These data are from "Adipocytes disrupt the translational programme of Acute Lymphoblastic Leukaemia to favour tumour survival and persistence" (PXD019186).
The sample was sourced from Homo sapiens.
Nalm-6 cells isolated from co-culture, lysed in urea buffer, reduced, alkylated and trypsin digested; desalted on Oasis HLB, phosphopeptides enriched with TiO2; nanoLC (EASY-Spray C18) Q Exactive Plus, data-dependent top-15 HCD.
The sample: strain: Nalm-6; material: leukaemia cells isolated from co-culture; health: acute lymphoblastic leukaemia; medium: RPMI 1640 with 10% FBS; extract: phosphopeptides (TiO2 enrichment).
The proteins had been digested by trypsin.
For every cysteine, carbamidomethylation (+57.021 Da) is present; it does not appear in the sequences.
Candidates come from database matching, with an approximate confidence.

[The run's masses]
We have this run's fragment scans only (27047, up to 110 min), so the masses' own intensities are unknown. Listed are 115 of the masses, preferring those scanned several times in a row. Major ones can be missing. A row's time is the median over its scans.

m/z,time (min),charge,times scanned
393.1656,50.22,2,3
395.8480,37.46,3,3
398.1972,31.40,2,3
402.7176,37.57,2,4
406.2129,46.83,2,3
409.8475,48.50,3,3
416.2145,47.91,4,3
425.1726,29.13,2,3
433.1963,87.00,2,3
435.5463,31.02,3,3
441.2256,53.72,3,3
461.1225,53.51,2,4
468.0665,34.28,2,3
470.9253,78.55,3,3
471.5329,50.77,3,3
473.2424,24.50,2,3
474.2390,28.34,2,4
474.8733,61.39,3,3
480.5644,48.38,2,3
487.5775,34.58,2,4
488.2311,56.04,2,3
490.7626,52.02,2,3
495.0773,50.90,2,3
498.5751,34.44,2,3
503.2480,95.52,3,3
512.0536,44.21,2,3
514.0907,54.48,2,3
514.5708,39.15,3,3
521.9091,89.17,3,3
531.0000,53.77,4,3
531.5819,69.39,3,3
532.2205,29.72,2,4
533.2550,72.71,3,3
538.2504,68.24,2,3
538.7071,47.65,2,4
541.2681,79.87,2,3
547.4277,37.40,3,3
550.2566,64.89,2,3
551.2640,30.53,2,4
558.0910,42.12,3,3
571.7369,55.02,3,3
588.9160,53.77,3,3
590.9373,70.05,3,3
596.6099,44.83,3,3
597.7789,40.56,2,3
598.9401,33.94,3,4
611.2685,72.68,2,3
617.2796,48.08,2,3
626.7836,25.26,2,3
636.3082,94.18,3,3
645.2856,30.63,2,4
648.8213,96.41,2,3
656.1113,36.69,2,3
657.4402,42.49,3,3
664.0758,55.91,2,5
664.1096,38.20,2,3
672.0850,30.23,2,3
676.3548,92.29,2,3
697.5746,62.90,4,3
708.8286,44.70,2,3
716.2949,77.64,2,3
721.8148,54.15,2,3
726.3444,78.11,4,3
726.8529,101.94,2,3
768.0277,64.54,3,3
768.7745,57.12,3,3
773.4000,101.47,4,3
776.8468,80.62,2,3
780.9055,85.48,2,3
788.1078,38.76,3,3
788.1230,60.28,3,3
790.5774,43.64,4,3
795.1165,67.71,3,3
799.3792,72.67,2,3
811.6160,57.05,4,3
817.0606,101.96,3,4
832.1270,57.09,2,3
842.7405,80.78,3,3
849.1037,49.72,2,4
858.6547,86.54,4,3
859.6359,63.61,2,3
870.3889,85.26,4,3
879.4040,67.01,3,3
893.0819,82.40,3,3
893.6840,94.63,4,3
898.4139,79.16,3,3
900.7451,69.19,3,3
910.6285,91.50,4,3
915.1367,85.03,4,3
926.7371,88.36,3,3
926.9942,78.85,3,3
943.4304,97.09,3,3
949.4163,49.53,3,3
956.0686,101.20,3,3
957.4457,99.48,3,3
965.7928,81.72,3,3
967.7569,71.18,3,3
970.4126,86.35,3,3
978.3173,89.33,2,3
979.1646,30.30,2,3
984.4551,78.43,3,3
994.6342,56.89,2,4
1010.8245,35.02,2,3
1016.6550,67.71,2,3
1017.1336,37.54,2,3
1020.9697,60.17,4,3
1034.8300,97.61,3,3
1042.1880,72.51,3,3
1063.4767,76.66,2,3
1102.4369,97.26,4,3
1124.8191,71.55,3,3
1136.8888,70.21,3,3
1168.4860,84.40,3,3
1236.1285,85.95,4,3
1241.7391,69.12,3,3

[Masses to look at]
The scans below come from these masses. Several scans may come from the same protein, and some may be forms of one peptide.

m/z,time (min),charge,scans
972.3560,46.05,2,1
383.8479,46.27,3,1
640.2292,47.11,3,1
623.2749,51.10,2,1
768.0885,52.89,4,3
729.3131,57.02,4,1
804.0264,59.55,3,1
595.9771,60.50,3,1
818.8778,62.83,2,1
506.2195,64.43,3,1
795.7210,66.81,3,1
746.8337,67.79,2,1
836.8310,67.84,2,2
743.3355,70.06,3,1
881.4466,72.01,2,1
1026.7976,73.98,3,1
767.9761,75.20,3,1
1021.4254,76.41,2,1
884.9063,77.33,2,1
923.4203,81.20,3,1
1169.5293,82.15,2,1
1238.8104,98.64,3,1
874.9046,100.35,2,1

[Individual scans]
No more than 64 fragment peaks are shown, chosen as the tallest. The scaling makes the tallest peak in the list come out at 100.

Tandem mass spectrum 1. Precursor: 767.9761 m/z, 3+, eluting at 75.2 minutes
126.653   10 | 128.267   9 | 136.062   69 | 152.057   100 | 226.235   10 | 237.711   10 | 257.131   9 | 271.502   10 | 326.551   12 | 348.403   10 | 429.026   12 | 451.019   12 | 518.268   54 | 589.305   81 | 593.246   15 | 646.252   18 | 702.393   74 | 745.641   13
Possible peptides: {"S[+79.9663]RTS[+79.9663]VQT[+79.9663]EDDQLIAGQSAR": 0.25, "SRT[+79.9663]S[+79.9663]VQT[+79.9663]EDDQLIAGQSAR": 0.15, "S[+79.9663]RT[+79.9663]SVQT[+79.9663]EDDQLIAGQSAR": 0.15}
Source protein: Catenin alpha-1 (CTNNA1, P35221) (or a close relative), if the peptide is right
Fragment annotation for the first candidate: 518.268 (y(5)); 589.305 (y(6)); 593.246 (b(5)-H3PO4); 702.393 (y(7))

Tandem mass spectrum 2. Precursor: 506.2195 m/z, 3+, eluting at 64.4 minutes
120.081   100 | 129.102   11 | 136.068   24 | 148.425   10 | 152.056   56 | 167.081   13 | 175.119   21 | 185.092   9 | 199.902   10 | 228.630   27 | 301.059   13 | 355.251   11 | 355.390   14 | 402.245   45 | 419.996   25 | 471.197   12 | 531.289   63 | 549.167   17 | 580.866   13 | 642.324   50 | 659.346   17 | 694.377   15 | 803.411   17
Possible peptides: {"S[+79.9663]PSGSAFGSQENLR": 0.60, "SPS[+79.9663]GSAFGSQENLR": 0.20, "SPSGS[+79.9663]AFGSQENLR": 0.05}
Source protein: Dedicator of cytokinesis protein 7 (DOCK7, Q96N67)
Fragment annotation for the first candidate: 120.081 (F immonium); 167.081 (b(2)-H3PO4); 175.119 (y(1)); 185.092 (internal PS); 402.245 (y(3)); 531.289 (y(4)); 549.167 (b(6)-H2O); 642.324 (y(5)-NH3); 659.346 (y(5))

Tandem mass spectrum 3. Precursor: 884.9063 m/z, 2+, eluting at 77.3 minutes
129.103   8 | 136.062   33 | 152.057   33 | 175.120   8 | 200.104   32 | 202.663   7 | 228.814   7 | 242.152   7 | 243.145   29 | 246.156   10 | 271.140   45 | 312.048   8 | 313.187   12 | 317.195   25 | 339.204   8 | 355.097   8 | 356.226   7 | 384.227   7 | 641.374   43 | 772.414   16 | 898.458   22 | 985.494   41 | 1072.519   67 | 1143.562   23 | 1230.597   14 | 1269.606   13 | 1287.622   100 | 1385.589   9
Possible peptides: {"AAGALGSASSGS[+79.9663]MPNLAAR": 0.90, "AAGALGSASS[+79.9663]GSMPNLAAR": 0.05}
Source protein: FERM domain-containing protein 4A (FRMD4A, Q9P2Q2)
Fragment annotation for the first candidate: 175.120 (y(1)); 200.104 (b(3)); 242.152 (internal GAL); 243.145 (a(4)); 246.156 (y(2)); 271.140 (b(4)); 313.187 (internal AGAL); 317.195 (y(3)); 384.227 (b(5)); 641.374 (y(6)); 772.414 (y(7)); 898.458 (y(9)-H3PO4); 985.494 (y(10)-H3PO4); 1072.519 (y(11)-H3PO4); 1143.562 (y(12)-H3PO4); 1230.597 (y(13)-H3PO4); 1287.622 (y(14)-H3PO4); 1385.589 (y(14))

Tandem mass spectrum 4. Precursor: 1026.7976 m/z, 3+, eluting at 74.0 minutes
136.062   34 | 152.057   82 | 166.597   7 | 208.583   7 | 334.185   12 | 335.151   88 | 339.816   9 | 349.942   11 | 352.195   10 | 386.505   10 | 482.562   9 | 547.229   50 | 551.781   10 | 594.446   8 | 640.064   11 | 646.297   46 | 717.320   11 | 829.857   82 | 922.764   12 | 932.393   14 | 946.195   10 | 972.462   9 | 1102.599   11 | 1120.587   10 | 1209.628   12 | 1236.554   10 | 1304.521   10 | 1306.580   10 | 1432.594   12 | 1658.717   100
Possible peptides: {"LTHSLS[+79.9663]TSDITAIPEKENEGNDVPDCR": 0.25, "LTHSLSTS[+79.9663]DITAIPEKENEGNDVPDCR": 0.20, "LTHS[+79.9663]LSTSDITAIPEKENEGNDVPDCR": 0.20, "LTHSLST[+79.9663]SDITAIPEKENEGNDVPDCR": 0.10}
Source protein: Protein Mdm4 (MDM4, O15151), if the peptide is right
Fragment annotation for the first candidate: 334.185 (b(3)-H2O); 335.151 (y(2)); 352.195 (b(3)); 547.229 (y(4)); 646.297 (y(5)); 829.857 (y(14)++); 932.393 (y(8)); 1209.628 (b(12)-H3PO4); 1236.554 (b(11)); 1304.521 (y(11)); 1306.580 (b(24)-NH3++); 1432.594 (y(12)); 1658.717 (y(14))

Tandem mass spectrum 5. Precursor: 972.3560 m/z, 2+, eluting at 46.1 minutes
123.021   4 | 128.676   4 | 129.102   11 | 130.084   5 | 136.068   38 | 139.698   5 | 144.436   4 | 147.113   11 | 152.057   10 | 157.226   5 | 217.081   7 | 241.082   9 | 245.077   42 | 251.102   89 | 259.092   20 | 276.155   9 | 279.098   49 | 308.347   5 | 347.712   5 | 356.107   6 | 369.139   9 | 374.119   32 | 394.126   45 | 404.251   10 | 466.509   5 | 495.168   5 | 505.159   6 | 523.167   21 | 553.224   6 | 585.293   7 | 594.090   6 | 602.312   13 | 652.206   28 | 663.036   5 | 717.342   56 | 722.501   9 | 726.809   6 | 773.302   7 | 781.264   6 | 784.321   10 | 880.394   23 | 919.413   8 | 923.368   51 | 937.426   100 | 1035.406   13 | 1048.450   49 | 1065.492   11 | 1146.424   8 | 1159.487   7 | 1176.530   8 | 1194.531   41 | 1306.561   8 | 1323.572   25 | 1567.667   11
Possible peptides: {"DYDEEEQGYDS[+79.9663]EKEK": 0.99}
Source protein: Serine/arginine-rich splicing factor 11 (SRSF11, Q05519)
Fragment annotation: 129.102 (y(1)-H2O); 130.084 (y(1)-NH3); 147.113 (y(1)); 217.081 (internal DE-CO); 241.082 (internal EE-H2O); 245.077 (internal DE); 251.102 (a(2)); 259.092 (internal EE); 276.155 (y(2)); 279.098 (b(2)); 356.107 (internal DEE-H2O); 374.119 (internal DEE); 394.126 (b(3)); 404.251 (y(3)); 505.159 (b(4)-H2O); 523.167 (b(4)); 602.312 (y(5)-H3PO4); 652.206 (b(5)); 717.342 (y(6)-H3PO4); 726.809 (y(12)-H3PO4++); 781.264 (b(6)); 784.321 (y(13)-H3PO4++); 880.394 (y(7)-H3PO4); 923.368 (p-H3PO4++); 937.426 (y(8)-H3PO4); 1035.406 (y(8)); 1065.492 (y(9)-H3PO4); 1146.424 (y(9)-NH3); 1194.531 (y(10)-H3PO4); 1323.572 (y(11)-H3PO4)

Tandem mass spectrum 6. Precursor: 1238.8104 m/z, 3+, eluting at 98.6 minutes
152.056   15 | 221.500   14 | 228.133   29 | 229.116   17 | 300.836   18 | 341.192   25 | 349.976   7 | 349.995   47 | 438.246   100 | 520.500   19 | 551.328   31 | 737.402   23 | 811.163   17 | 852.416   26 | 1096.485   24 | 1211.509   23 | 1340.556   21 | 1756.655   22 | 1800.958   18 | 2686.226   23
Possible peptides: {"GAVENEEDLPELS[+79.9663]DS[+79.9663]GDEAAWEDEDDADLPHGK": 0.90}
Source protein: Protein arginine N-methyltransferase 3 (PRMT3, O60678)
Fragment annotation: 228.133 (b(3)); 229.116 (internal VE); 341.192 (y(3)); 438.246 (y(4)); 551.328 (y(5)); 852.416 (y(8)); 1096.485 (y(10)); 1211.509 (y(11)); 1340.556 (y(12))

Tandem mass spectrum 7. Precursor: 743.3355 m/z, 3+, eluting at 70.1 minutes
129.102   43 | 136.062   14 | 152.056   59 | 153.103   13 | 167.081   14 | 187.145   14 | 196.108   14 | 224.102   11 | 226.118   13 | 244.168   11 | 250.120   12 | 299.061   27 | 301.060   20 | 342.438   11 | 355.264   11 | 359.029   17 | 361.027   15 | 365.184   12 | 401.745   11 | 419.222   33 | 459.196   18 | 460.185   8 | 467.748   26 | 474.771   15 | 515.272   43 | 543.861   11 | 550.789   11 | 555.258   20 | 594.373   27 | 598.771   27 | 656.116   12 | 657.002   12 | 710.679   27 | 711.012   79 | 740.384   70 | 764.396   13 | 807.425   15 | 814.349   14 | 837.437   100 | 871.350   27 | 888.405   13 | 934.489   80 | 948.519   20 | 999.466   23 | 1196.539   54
Possible peptides: {"[+42.0106]-MERPEEGKQS[+79.9663]PPPQPWGR": 0.90}
Source protein: E3 ubiquitin-protein ligase CHFR (CHFR, Q96EP1)
Fragment annotation: 226.118 (internal PQ); 419.222 (y(7)++); 467.748 (y(8)++); 515.272 (y(4)); 555.258 (b(9)-H2O++); 598.771 (b(10)-H3PO4++); 710.679 (p-H3PO4+++); 740.384 (y(6)); 837.437 (y(7)); 934.489 (y(8)); 1196.539 (b(10)-H3PO4)

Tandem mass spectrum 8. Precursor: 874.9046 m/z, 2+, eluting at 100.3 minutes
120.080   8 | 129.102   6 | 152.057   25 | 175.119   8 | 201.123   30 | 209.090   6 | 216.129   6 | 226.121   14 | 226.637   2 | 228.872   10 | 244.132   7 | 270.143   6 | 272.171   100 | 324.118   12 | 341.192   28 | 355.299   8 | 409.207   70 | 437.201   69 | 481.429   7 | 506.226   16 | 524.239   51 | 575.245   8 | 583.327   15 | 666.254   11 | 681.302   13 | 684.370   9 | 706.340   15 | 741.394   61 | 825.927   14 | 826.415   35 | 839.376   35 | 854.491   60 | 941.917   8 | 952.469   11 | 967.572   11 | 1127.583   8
Possible peptides: {"[-17.0265]-QPDISCILGTGGKS[+79.9663]PR": 0.99}
Source protein: Nuclear pore complex protein Nup107 (NUP107, P57740)
Fragment annotation: 175.119 (y(1)); 201.123 (internal IS); 209.090 (b(2)); 272.171 (y(2)); 324.118 (b(3)); 341.192 (y(3)-H3PO4); 409.207 (a(4)); 437.201 (b(4)); 506.226 (b(5)-H2O); 524.239 (b(5)); 583.327 (y(6)-H3PO4); 666.254 (b(6)-H2O); 681.302 (y(6)); 684.370 (y(7)-H3PO4); 741.394 (y(8)-H3PO4); 825.927 (p-H3PO4++); 839.376 (y(8)); 854.491 (y(9)-H3PO4); 952.469 (y(9)); 967.572 (y(10)-H3PO4); 1127.583 (y(11)-H3PO4)

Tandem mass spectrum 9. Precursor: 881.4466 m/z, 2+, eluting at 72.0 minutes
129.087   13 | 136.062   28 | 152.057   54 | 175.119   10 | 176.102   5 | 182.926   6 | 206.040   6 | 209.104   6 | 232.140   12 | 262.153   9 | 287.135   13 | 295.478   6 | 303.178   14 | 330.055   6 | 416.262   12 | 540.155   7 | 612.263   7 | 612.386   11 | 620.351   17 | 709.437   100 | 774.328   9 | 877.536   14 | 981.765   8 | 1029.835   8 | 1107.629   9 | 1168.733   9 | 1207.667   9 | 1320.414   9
Possible peptides: {"AVTGQTTQVS[+79.9663]PPVIAGR": 0.98}
Source protein: Protein lin-54 homolog (LIN54, Q6MZP7)
Fragment annotation: 175.119 (y(1)); 232.140 (y(2)); 287.135 (internal TGQ); 303.178 (y(3)); 416.262 (y(4)); 612.386 (y(6)); 709.437 (y(7))

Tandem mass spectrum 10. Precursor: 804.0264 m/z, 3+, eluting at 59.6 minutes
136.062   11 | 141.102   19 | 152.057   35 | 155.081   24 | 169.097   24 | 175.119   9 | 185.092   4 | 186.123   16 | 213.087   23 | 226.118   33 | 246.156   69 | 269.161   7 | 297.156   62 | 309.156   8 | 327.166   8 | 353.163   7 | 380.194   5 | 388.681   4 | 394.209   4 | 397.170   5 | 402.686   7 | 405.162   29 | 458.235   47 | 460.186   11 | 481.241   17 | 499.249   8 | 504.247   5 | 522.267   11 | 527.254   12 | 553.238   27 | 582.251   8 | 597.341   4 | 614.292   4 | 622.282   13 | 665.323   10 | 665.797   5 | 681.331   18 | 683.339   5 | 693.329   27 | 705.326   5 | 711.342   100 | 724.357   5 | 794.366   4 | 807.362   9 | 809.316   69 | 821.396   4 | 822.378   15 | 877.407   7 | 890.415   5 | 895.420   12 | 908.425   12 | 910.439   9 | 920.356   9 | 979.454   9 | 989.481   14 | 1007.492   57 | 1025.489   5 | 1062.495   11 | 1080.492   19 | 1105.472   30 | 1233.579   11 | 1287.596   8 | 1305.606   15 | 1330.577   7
Possible peptides: {"GGAPDPSPGATATPGAPAQPSS[+79.9663]PDAR": 0.95}
Source protein: Zinc finger and BTB domain-containing protein 7A (ZBTB7A, O95365)
Fragment annotation: 141.102 (internal AP-CO); 155.081 (internal PG); 169.097 (internal AP); 175.119 (y(1)); 185.092 (internal PS); 213.087 (internal PD); 226.118 (internal QP); 246.156 (y(2)); 297.156 (internal PAQ); 327.166 (internal PGAT); 394.209 (internal PAQP); 397.170 (internal PDPS); 405.162 (y(7)++); 458.235 (y(4)); 460.186 (y(8)-H2O++); 481.241 (internal PAQPS); 499.249 (internal PGATAT); 504.247 (y(10)-H3PO4++); 522.267 (internal PGAPAQ); 527.254 (y(5)-H3PO4); 553.238 (y(10)++); 582.251 (b(7)); 614.292 (y(6)-H3PO4); 665.797 (y(13)++); 711.342 (y(7)-H3PO4); 807.362 (b(10)); 809.316 (y(7)); 910.439 (y(9)-H3PO4); 920.356 (y(8)-NH3); 979.454 (b(12)); 1007.492 (y(10)-H3PO4); 1062.495 (b(13)-H2O); 1080.492 (b(13)); 1105.472 (y(10)); 1287.596 (b(16)-H2O); 1305.606 (b(16)); 1330.577 (y(13))

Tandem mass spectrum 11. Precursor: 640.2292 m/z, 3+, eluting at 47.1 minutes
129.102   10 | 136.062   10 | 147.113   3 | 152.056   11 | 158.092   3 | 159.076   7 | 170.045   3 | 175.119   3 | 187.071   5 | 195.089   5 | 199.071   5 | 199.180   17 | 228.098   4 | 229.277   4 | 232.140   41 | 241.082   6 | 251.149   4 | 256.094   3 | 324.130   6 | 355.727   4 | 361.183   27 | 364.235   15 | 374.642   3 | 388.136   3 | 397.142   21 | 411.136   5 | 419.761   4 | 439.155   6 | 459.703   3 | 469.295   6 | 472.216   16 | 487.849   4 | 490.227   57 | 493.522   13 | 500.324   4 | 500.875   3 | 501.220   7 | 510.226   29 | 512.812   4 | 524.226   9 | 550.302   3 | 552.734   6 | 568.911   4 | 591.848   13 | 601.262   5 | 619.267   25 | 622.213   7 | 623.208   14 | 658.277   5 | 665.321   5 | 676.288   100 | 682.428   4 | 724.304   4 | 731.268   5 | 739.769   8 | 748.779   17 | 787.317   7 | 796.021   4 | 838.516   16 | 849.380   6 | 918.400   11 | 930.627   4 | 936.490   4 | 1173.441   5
Possible peptides: {"LIHGEDS[+79.9663]DS[+79.9663]EGEEEGR": 0.99}
Source protein: (E3-independent) E2 ubiquitin-conjugating enzyme (UBE2O, Q9C0C9)
Fragment annotation: 158.092 (y(1)-NH3); 159.076 (internal GE-CO); 175.119 (y(1)); 187.071 (internal GE); 195.089 (internal HG); 199.180 (a(2)); 232.140 (y(2)); 251.149 (internal IH); 324.130 (internal HGE); 361.183 (y(3)); 364.235 (b(3)); 388.136 (internal EEE); 439.155 (internal HGED); 472.216 (y(4)-H2O); 490.227 (y(4)); 550.302 (b(5)); 601.262 (y(5)-H2O); 619.267 (y(5)); 658.277 (y(6)-H2O); 665.321 (b(6)); 676.288 (y(6)); 787.317 (y(7)-H2O); 849.380 (b(8)-H3PO4)

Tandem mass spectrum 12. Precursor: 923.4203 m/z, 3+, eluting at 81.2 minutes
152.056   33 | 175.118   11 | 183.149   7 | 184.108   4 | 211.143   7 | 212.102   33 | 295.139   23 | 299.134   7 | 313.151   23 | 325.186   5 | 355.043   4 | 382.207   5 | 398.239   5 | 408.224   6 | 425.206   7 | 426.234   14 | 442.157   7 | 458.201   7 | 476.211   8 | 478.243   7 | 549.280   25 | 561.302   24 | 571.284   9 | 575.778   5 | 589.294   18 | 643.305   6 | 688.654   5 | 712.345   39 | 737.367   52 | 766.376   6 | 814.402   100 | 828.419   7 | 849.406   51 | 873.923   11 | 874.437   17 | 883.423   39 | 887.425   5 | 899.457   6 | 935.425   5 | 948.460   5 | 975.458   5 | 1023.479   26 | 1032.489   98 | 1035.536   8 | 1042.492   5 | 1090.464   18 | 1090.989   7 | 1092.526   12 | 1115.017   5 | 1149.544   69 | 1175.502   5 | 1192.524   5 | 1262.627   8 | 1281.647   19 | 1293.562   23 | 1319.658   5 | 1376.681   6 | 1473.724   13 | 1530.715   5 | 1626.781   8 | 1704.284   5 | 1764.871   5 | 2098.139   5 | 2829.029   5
Possible peptides: {"LPNTYPNSSS[+79.9663]PGPGGLGGSVHYATMAR": 0.75, "LPNTYPNSS[+79.9663]SPGPGGLGGSVHYATMAR": 0.20}
Source protein: Dedicator of cytokinesis protein 7 (DOCK7, Q96N67)
Fragment annotation for the first candidate: 175.118 (y(1)); 183.149 (a(2)); 184.108 (internal PN-CO); 211.143 (b(2)); 212.102 (internal PN); 295.139 (internal PNT-H2O); 299.134 (internal PNS); 313.151 (internal PNT); 325.186 (b(3)); 382.207 (internal PGGLG); 398.239 (a(4)); 408.224 (b(4)-H2O); 425.206 (y(7)++); 426.234 (b(4)); 476.211 (internal PNTY); 478.243 (y(4)); 549.280 (y(5)); 561.302 (a(5)); 571.284 (b(5)-H2O); 589.294 (b(5)); 712.345 (y(6)); 737.367 (y(15)++); 814.402 (y(17)++); 849.406 (y(7)); 887.425 (b(8)); 948.460 (y(8)); 1092.526 (y(10)); 1149.544 (y(11)); 1262.627 (y(12)); 1319.658 (y(13)); 1376.681 (y(14)); 1473.724 (y(15))

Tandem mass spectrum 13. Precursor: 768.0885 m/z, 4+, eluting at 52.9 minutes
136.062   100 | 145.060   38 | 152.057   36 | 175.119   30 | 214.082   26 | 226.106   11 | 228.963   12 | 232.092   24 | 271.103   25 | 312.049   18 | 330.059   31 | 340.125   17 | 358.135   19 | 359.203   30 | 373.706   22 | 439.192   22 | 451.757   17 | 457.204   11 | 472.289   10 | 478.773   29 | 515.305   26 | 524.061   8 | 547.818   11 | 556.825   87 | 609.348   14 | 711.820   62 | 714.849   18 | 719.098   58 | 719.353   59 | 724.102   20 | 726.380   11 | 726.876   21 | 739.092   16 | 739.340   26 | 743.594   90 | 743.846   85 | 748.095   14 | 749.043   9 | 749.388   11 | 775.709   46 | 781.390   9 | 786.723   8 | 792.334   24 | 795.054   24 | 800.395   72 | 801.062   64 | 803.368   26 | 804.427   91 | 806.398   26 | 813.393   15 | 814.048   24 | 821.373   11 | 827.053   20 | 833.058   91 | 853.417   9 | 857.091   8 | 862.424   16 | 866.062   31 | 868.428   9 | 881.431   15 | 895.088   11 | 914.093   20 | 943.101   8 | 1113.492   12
Possible peptides: {"SGSGSVGN[+0.9840]GSSRY[+79.9663]SPS[+79.9663]QNSPIHHIPSRR": 0.50, "SGSGSVGNGSSRYS[+79.9663]PSQNS[+79.9663]PIHHIPSRR as its M+1 isotope": 0.20, "SGSGSVGNGSSRYS[+79.9663]PS[+79.9663]QNSPIHHIPSRR as its M+1 isotope": 0.05}
Source protein: Bcl-2-associated transcription factor 1 (BCLAF1, Q9NYF8), if the peptide is right
Fragment annotation for the first candidate: 145.060 (b(2)); 175.119 (y(1)); 214.082 (b(3)-H2O); 232.092 (b(3)); 271.103 (b(4)-H2O); 358.135 (b(5)-H2O); 451.757 (y(7)++); 457.204 (b(6)-H2O); 515.305 (y(4)); 547.818 (y(9)-H2O++); 556.825 (y(9)++); 743.594 (p-H3PO4++++); 743.846 (p-H3PO4++++ 13C); 804.427 (y(14)-H3PO4++); 853.417 (y(14)++)

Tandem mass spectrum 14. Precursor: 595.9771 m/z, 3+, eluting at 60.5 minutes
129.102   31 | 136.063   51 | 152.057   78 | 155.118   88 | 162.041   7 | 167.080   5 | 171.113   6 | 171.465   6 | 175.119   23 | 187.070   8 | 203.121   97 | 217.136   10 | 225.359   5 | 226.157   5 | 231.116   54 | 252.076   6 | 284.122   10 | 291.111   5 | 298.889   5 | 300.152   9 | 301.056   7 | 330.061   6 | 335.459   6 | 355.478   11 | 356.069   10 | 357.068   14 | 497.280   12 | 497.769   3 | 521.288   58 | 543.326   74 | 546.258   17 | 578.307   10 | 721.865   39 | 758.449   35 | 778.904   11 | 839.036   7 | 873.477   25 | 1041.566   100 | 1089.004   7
Possible peptides: {"VMLGETNPADSKPGTIR": 0.99}
Source protein: Nucleoside diphosphate kinase B (NME2, P22392) (or a close relative)
Fragment annotation: 171.113 (internal LG); 175.119 (y(1)); 187.070 (internal GE); 203.121 (a(2)); 226.157 (internal KP); 231.116 (b(2)); 284.122 (internal PAD); 521.288 (y(10)++); 543.326 (y(5)); 578.307 (y(11)++); 721.865 (y(14)++); 758.449 (y(7)); 873.477 (y(8)); 1041.566 (y(10))

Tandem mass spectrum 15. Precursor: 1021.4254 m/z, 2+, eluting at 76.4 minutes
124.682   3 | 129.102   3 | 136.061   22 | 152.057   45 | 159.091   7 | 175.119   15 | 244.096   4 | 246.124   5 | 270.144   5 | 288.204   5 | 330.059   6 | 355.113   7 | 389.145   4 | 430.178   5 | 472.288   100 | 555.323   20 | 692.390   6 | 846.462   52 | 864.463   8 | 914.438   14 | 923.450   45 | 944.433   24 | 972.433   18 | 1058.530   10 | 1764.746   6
Possible peptides: {"LSSWDQAET[+79.9663]PGHT[+79.9663]PSLR": 0.70, "LSS[+79.9663]WDQAETPGHT[+79.9663]PSLR": 0.10, "LS[+79.9663]SWDQAETPGHT[+79.9663]PSLR": 0.05}
Source protein: Splicing factor 3B subunit 1 (SF3B1, O75533)
Fragment annotation for the first candidate: 159.091 (W immonium); 175.119 (y(1)); 270.144 (b(3)-H2O); 288.204 (y(2)); 389.145 (internal SWD); 472.288 (y(4)); 555.323 (y(5)-H3PO4); 692.390 (y(6)-H3PO4); 846.462 (y(8)-H3PO4); 944.433 (y(8)); 972.433 (p-H3PO4++)

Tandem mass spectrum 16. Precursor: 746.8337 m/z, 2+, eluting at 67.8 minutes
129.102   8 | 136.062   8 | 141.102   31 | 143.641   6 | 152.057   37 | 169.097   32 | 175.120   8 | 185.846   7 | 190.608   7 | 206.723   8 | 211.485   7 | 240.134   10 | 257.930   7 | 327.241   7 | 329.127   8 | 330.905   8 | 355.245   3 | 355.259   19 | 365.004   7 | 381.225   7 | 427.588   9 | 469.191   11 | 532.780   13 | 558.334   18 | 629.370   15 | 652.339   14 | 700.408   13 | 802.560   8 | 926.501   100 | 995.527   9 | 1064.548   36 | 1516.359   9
Possible peptides: {"APACS[+79.9663]PEAAAAQLR": 0.99}
Source protein: F-BAR domain only protein 1 (FCHO1, O14526)
Fragment annotation: 141.102 (a(2)); 169.097 (b(2)); 175.120 (y(1)); 240.134 (b(3)); 329.127 (internal PAC); 469.191 (b(5)-H3PO4); 558.334 (y(5)); 629.370 (y(6)); 700.408 (y(7)); 926.501 (y(9)); 995.527 (y(10)-H3PO4)

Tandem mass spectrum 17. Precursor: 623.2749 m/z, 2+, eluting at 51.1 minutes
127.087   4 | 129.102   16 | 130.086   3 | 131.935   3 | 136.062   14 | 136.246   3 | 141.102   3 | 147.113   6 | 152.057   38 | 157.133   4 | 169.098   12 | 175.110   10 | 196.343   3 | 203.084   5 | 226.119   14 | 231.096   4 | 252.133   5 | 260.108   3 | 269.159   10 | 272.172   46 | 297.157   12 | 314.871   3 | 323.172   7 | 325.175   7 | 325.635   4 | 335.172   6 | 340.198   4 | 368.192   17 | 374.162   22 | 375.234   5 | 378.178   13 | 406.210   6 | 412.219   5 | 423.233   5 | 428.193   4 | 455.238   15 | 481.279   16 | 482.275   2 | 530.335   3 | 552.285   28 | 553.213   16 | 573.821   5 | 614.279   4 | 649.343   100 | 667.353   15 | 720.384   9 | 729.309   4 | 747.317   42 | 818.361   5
Possible peptides: {"GPAAMAGPGS[+79.9663]PPR": 0.20, "GPAAMAPGGS[+79.9663]PPR": 0.15}
Source protein: AP-4 complex accessory subunit RUSC2 (RUSC2, Q8N2Y8), if the peptide is right
Fragment annotation for the first candidate: 127.087 (a(2)); 141.102 (internal PA-CO); 169.098 (internal PA); 203.084 (internal AM); 226.119 (b(3)); 260.108 (internal MAG); 269.159 (a(4)); 272.172 (y(2)); 297.157 (b(4)); 325.175 (y(7)-H3PO4++); 374.162 (y(7)++); 428.193 (b(5)); 614.279 (p-H2O++); 649.343 (y(7)-H3PO4); 720.384 (y(8)-H3PO4); 729.309 (y(7)-H2O); 747.317 (y(7)); 818.361 (y(8))

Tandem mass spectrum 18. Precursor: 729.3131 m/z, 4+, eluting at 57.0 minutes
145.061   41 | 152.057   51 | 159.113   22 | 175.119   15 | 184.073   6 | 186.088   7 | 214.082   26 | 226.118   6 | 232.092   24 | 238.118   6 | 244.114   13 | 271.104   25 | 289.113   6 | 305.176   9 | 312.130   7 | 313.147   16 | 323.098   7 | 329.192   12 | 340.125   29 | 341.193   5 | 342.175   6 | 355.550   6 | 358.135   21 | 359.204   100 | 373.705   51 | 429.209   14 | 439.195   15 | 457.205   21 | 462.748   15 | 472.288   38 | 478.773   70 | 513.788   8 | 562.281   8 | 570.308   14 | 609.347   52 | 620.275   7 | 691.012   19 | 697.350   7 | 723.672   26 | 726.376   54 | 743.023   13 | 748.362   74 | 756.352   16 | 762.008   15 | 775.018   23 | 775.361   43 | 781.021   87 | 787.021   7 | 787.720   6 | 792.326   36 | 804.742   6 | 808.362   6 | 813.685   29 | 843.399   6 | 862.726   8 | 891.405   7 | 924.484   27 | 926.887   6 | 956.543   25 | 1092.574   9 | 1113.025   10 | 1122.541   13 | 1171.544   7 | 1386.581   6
Possible peptides: {"SGSGSVGN[+0.9840]GS[+79.9663]SRYSPSQNS[+79.9663]PIHHIPSR as its M+1 isotope": 0.85}
Source protein: Bcl-2-associated transcription factor 1 (BCLAF1, Q9NYF8)
Fragment annotation: 145.061 (b(2)); 175.119 (y(1)); 214.082 (b(3)-H2O); 232.092 (b(3)); 271.104 (b(4)-H2O); 289.113 (b(4)); 305.176 (y(5)++); 341.193 (y(3)-H2O); 342.175 (y(3)-NH3); 358.135 (b(5)-H2O); 359.204 (y(3)); 373.705 (y(6)++); 457.205 (b(6)-H2O); 472.288 (y(4)); 478.773 (y(8)++); 562.281 (y(9)++); 570.308 (y(10)-H3PO4++); 609.347 (y(5)); 726.376 (y(13)-H3PO4++); 775.361 (y(13)++); 813.685 (y(21)+++); 891.405 (y(15)-H2O++); 956.543 (y(8))

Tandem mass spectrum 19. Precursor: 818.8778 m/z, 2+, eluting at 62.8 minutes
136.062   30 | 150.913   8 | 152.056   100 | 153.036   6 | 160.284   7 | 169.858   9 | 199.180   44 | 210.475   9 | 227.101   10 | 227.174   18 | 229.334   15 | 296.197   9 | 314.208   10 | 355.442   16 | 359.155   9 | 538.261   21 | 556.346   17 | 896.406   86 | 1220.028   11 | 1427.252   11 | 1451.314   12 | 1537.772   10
Possible peptides: {"ILSEVTPDQS[+79.9663]KPEN": 0.80, "ILSEVT[+79.9663]PDQSKPEN": 0.05}
Source protein: Protein Mis18-beta (OIP5, O43482)
Fragment annotation for the first candidate: 199.180 (a(2)); 227.174 (b(2)); 296.197 (b(3)-H2O); 314.208 (b(3)); 359.155 (y(3)); 896.406 (y(8)-H3PO4)

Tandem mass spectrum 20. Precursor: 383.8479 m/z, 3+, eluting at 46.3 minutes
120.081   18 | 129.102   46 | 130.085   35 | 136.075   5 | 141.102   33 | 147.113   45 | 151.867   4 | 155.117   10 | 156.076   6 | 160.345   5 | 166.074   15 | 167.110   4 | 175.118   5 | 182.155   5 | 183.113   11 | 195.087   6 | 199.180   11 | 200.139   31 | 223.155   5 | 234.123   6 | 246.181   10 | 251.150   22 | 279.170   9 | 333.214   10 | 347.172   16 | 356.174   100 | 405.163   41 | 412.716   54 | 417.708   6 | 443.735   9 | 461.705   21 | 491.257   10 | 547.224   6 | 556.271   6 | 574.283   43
Possible peptides: {"NIIHGS[+79.9663]DSVK": 0.95}
Source protein: Nucleoside diphosphate kinase B (NME2, P22392) (or a close relative)
Fragment annotation: 129.102 (y(1)-H2O); 130.085 (y(1)-NH3); 147.113 (y(1)); 167.110 (y(3)++); 195.087 (internal HG); 200.139 (a(2)); 223.155 (internal IH-CO); 246.181 (y(2)); 251.150 (internal IH); 333.214 (y(3)); 356.174 (y(7)-H3PO4++); 405.163 (y(7)++); 412.716 (y(8)-H3PO4++); 461.705 (y(8)++); 574.283 (y(6)-H3PO4)

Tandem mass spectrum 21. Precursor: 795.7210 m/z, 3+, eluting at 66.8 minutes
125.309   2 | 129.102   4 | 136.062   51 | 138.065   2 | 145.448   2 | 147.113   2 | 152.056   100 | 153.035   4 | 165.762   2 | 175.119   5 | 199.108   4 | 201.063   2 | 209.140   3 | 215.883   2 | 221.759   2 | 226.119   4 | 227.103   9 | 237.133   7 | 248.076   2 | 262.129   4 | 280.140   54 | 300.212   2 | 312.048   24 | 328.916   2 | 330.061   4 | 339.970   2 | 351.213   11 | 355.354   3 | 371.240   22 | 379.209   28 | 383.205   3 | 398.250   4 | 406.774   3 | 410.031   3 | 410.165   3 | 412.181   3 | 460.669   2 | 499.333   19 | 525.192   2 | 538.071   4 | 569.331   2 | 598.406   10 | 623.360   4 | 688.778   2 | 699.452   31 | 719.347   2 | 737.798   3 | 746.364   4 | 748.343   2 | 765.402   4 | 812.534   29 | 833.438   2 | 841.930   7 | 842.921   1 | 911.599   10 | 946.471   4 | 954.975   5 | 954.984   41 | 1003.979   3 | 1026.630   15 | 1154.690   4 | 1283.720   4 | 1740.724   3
Possible peptides: {"AAHVPENS[+79.9663]DTEQDVLTVKPVR": 0.85, "AAHVPENSDT[+79.9663]EQDVLTVKPVR": 0.15}
Source protein: Zinc finger protein 106 (ZNF106, Q9H2Y7)
Fragment annotation for the first candidate: 175.119 (y(1)); 199.108 (internal PE-CO); 209.140 (internal HV-CO); 227.103 (internal PE); 237.133 (internal HV); 262.129 (b(3)-H2O); 280.140 (b(3)); 351.213 (a(4)); 371.240 (y(3)); 379.209 (b(4)); 406.774 (y(7)++); 499.333 (y(4)); 569.331 (y(10)-NH3++); 598.406 (y(5)); 699.452 (y(6)); 719.347 (b(7)); 812.534 (y(7)); 911.599 (y(8)); 954.984 (y(17)-H3PO4++); 1003.979 (y(17)++); 1026.630 (y(9)); 1154.690 (y(10)); 1283.720 (y(11))

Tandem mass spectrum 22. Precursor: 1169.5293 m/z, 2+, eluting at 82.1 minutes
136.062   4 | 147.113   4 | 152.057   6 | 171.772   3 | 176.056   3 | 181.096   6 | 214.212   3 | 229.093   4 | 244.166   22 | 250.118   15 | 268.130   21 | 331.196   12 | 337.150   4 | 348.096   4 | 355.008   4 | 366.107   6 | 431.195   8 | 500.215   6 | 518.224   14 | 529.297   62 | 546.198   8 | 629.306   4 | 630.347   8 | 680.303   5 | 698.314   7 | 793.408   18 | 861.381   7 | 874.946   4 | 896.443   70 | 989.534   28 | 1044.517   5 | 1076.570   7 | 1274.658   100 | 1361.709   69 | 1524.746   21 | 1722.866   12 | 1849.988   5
Possible peptides: {"YSPTS[+79.9663]PTYSPTSPVYTPTSPK": 0.65, "YS[+79.9663]PTSPTYSPTSPVYTPTSPK": 0.30, "YSPT[+79.9663]SPTYSPTSPVYTPTSPK": 0.05}
Source protein: DNA-directed RNA polymerase II subunit RPB1 (POLR2A, P24928)
Fragment annotation for the first candidate: 147.113 (y(1)); 244.166 (y(2)); 331.196 (y(3)); 348.096 (internal PTS[+79.9663]-H2O); 366.107 (internal PTS[+79.9663]); 431.195 (b(4)-H2O); 518.224 (b(5)-H3PO4); 529.297 (y(5)); 630.347 (y(6)); 793.408 (y(7)); 896.443 (y(17)-H3PO4++); 989.534 (y(9)); 1076.570 (y(10)); 1274.658 (y(12)); 1361.709 (y(13)); 1524.746 (y(14)); 1722.866 (y(16))

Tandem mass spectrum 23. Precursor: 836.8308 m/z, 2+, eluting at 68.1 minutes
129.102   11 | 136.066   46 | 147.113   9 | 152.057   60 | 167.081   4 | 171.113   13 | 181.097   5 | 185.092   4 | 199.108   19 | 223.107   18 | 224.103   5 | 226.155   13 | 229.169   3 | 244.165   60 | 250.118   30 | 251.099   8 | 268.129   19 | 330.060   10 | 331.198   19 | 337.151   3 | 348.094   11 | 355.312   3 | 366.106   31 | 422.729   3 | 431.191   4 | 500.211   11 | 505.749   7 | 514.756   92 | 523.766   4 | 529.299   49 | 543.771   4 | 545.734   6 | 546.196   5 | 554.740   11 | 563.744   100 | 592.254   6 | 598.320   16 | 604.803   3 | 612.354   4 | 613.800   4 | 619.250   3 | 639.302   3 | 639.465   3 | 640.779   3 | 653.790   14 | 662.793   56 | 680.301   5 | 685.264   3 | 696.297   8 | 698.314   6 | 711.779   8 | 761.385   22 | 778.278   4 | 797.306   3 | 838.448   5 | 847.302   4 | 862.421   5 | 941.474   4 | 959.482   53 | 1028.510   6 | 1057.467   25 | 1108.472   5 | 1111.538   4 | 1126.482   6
Possible peptides: {"YSPTS[+79.9663]PTYS[+79.9663]PTSPK": 0.95}
Source protein: DNA-directed RNA polymerase II subunit RPB1 (POLR2A, P24928)
Fragment annotation: 129.102 (y(1)-H2O); 147.113 (y(1)); 167.081 (internal SP-H2O); 171.113 (internal PT-CO); 181.097 (internal PT-H2O); 185.092 (internal SP); 199.108 (internal PT); 223.107 (a(2)); 226.155 (y(2)-H2O); 244.165 (y(2)); 331.198 (y(3)); 348.094 (internal PTS[+79.9663]-H2O); 366.106 (internal PTS[+79.9663]); 431.191 (b(4)-H2O); 529.299 (y(5)); 563.744 (y(10)-H3PO4++); 598.320 (y(6)-H3PO4); 662.793 (y(12)-H3PO4++); 696.297 (y(6)); 711.779 (y(12)++); 761.385 (y(7)-H3PO4); 959.482 (y(9)-H3PO4); 1057.467 (y(9)); 1126.482 (y(10)-H3PO4)

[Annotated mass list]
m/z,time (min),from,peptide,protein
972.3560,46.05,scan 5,DYDEEEQGYDS[+79.9663]EKEK,SRSF11
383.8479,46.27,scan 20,NIIHGS[+79.9663]DSVK,NME2 (or a close relative)
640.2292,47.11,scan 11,LIHGEDS[+79.9663]DS[+79.9663]EGEEEGR,UBE2O
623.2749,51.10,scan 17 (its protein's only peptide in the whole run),GPAAMAGPGS[+79.9663]PPR (only a guess),"RUSC2, if the peptide is right (rests on one peptide)"
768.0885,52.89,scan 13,SGSGSVGN[+0.9840]GSSRY[+79.9663]SPS[+79.9663]QNSPIHHIPSRR (only a guess),"BCLAF1, if the peptide is right"
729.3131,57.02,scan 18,SGSGSVGN[+0.9840]GS[+79.9663]SRYSPSQNS[+79.9663]PIHHIPSR as its M+1 isotope,BCLAF1
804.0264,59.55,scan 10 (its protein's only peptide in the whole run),GGAPDPSPGATATPGAPAQPSS[+79.9663]PDAR,ZBTB7A (rests on one peptide)
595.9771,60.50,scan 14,VMLGETNPADSKPGTIR,NME2 (or a close relative)
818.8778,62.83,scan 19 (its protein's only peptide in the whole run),ILSEVTPDQS[+79.9663]KPEN (site uncertain),OIP5 (rests on one peptide)
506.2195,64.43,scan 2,S[+79.9663]PSGSAFGSQENLR (site uncertain),DOCK7
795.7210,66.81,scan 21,AAHVPENS[+79.9663]DTEQDVLTVKPVR (site uncertain),ZNF106
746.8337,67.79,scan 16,APACS[+79.9663]PEAAAAQLR,FCHO1
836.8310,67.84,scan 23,YSPTS[+79.9663]PTYS[+79.9663]PTSPK,POLR2A
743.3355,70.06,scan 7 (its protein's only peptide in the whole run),[+42.0106]-MERPEEGKQS[+79.9663]PPPQPWGR,CHFR (rests on one peptide)
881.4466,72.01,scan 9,AVTGQTTQVS[+79.9663]PPVIAGR,LIN54
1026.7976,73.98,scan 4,LTHSLS[+79.9663]TSDITAIPEKENEGNDVPDCR (only a guess),"MDM4, if the peptide is right"
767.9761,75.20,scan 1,S[+79.9663]RTS[+79.9663]VQT[+79.9663]EDDQLIAGQSAR (only a guess),"CTNNA1 (or a close relative), if the peptide is right"
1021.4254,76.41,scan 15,LSSWDQAET[+79.9663]PGHT[+79.9663]PSLR (site uncertain),SF3B1
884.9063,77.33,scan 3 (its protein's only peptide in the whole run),AAGALGSASSGS[+79.9663]MPNLAAR (site uncertain),FRMD4A (rests on one peptide)
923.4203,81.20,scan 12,LPNTYPNSSS[+79.9663]PGPGGLGGSVHYATMAR (site uncertain),DOCK7
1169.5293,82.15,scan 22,YSPTS[+79.9663]PTYSPTSPVYTPTSPK (site uncertain),POLR2A
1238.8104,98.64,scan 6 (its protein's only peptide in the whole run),GAVENEEDLPELS[+79.9663]DS[+79.9663]GDEAAWEDEDDADLPHGK,PRMT3 (rests on one peptide)
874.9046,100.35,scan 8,[-17.0265]-QPDISCILGTGGKS[+79.9663]PR,NUP107

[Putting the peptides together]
- Scans 2 and 12: 2 peptides of Dedicator of cytokinesis protein 7 (DOCK7, Q96N67). These scans cover residues 855-881 and 1430-1443 of its 2140 residues.
- Scans 14 and 20: 2 peptides of Nucleoside diphosphate kinase B (NME2, P22392). These scans cover residues 89-105 and 115-124 of its 152 residues. Each could also come from a close relative.
- Scans 22 and 23: 2 peptides of DNA-directed RNA polymerase II subunit RPB1 (POLR2A, P24928). These scans cover residues 1888-1922 of its 1970 residues.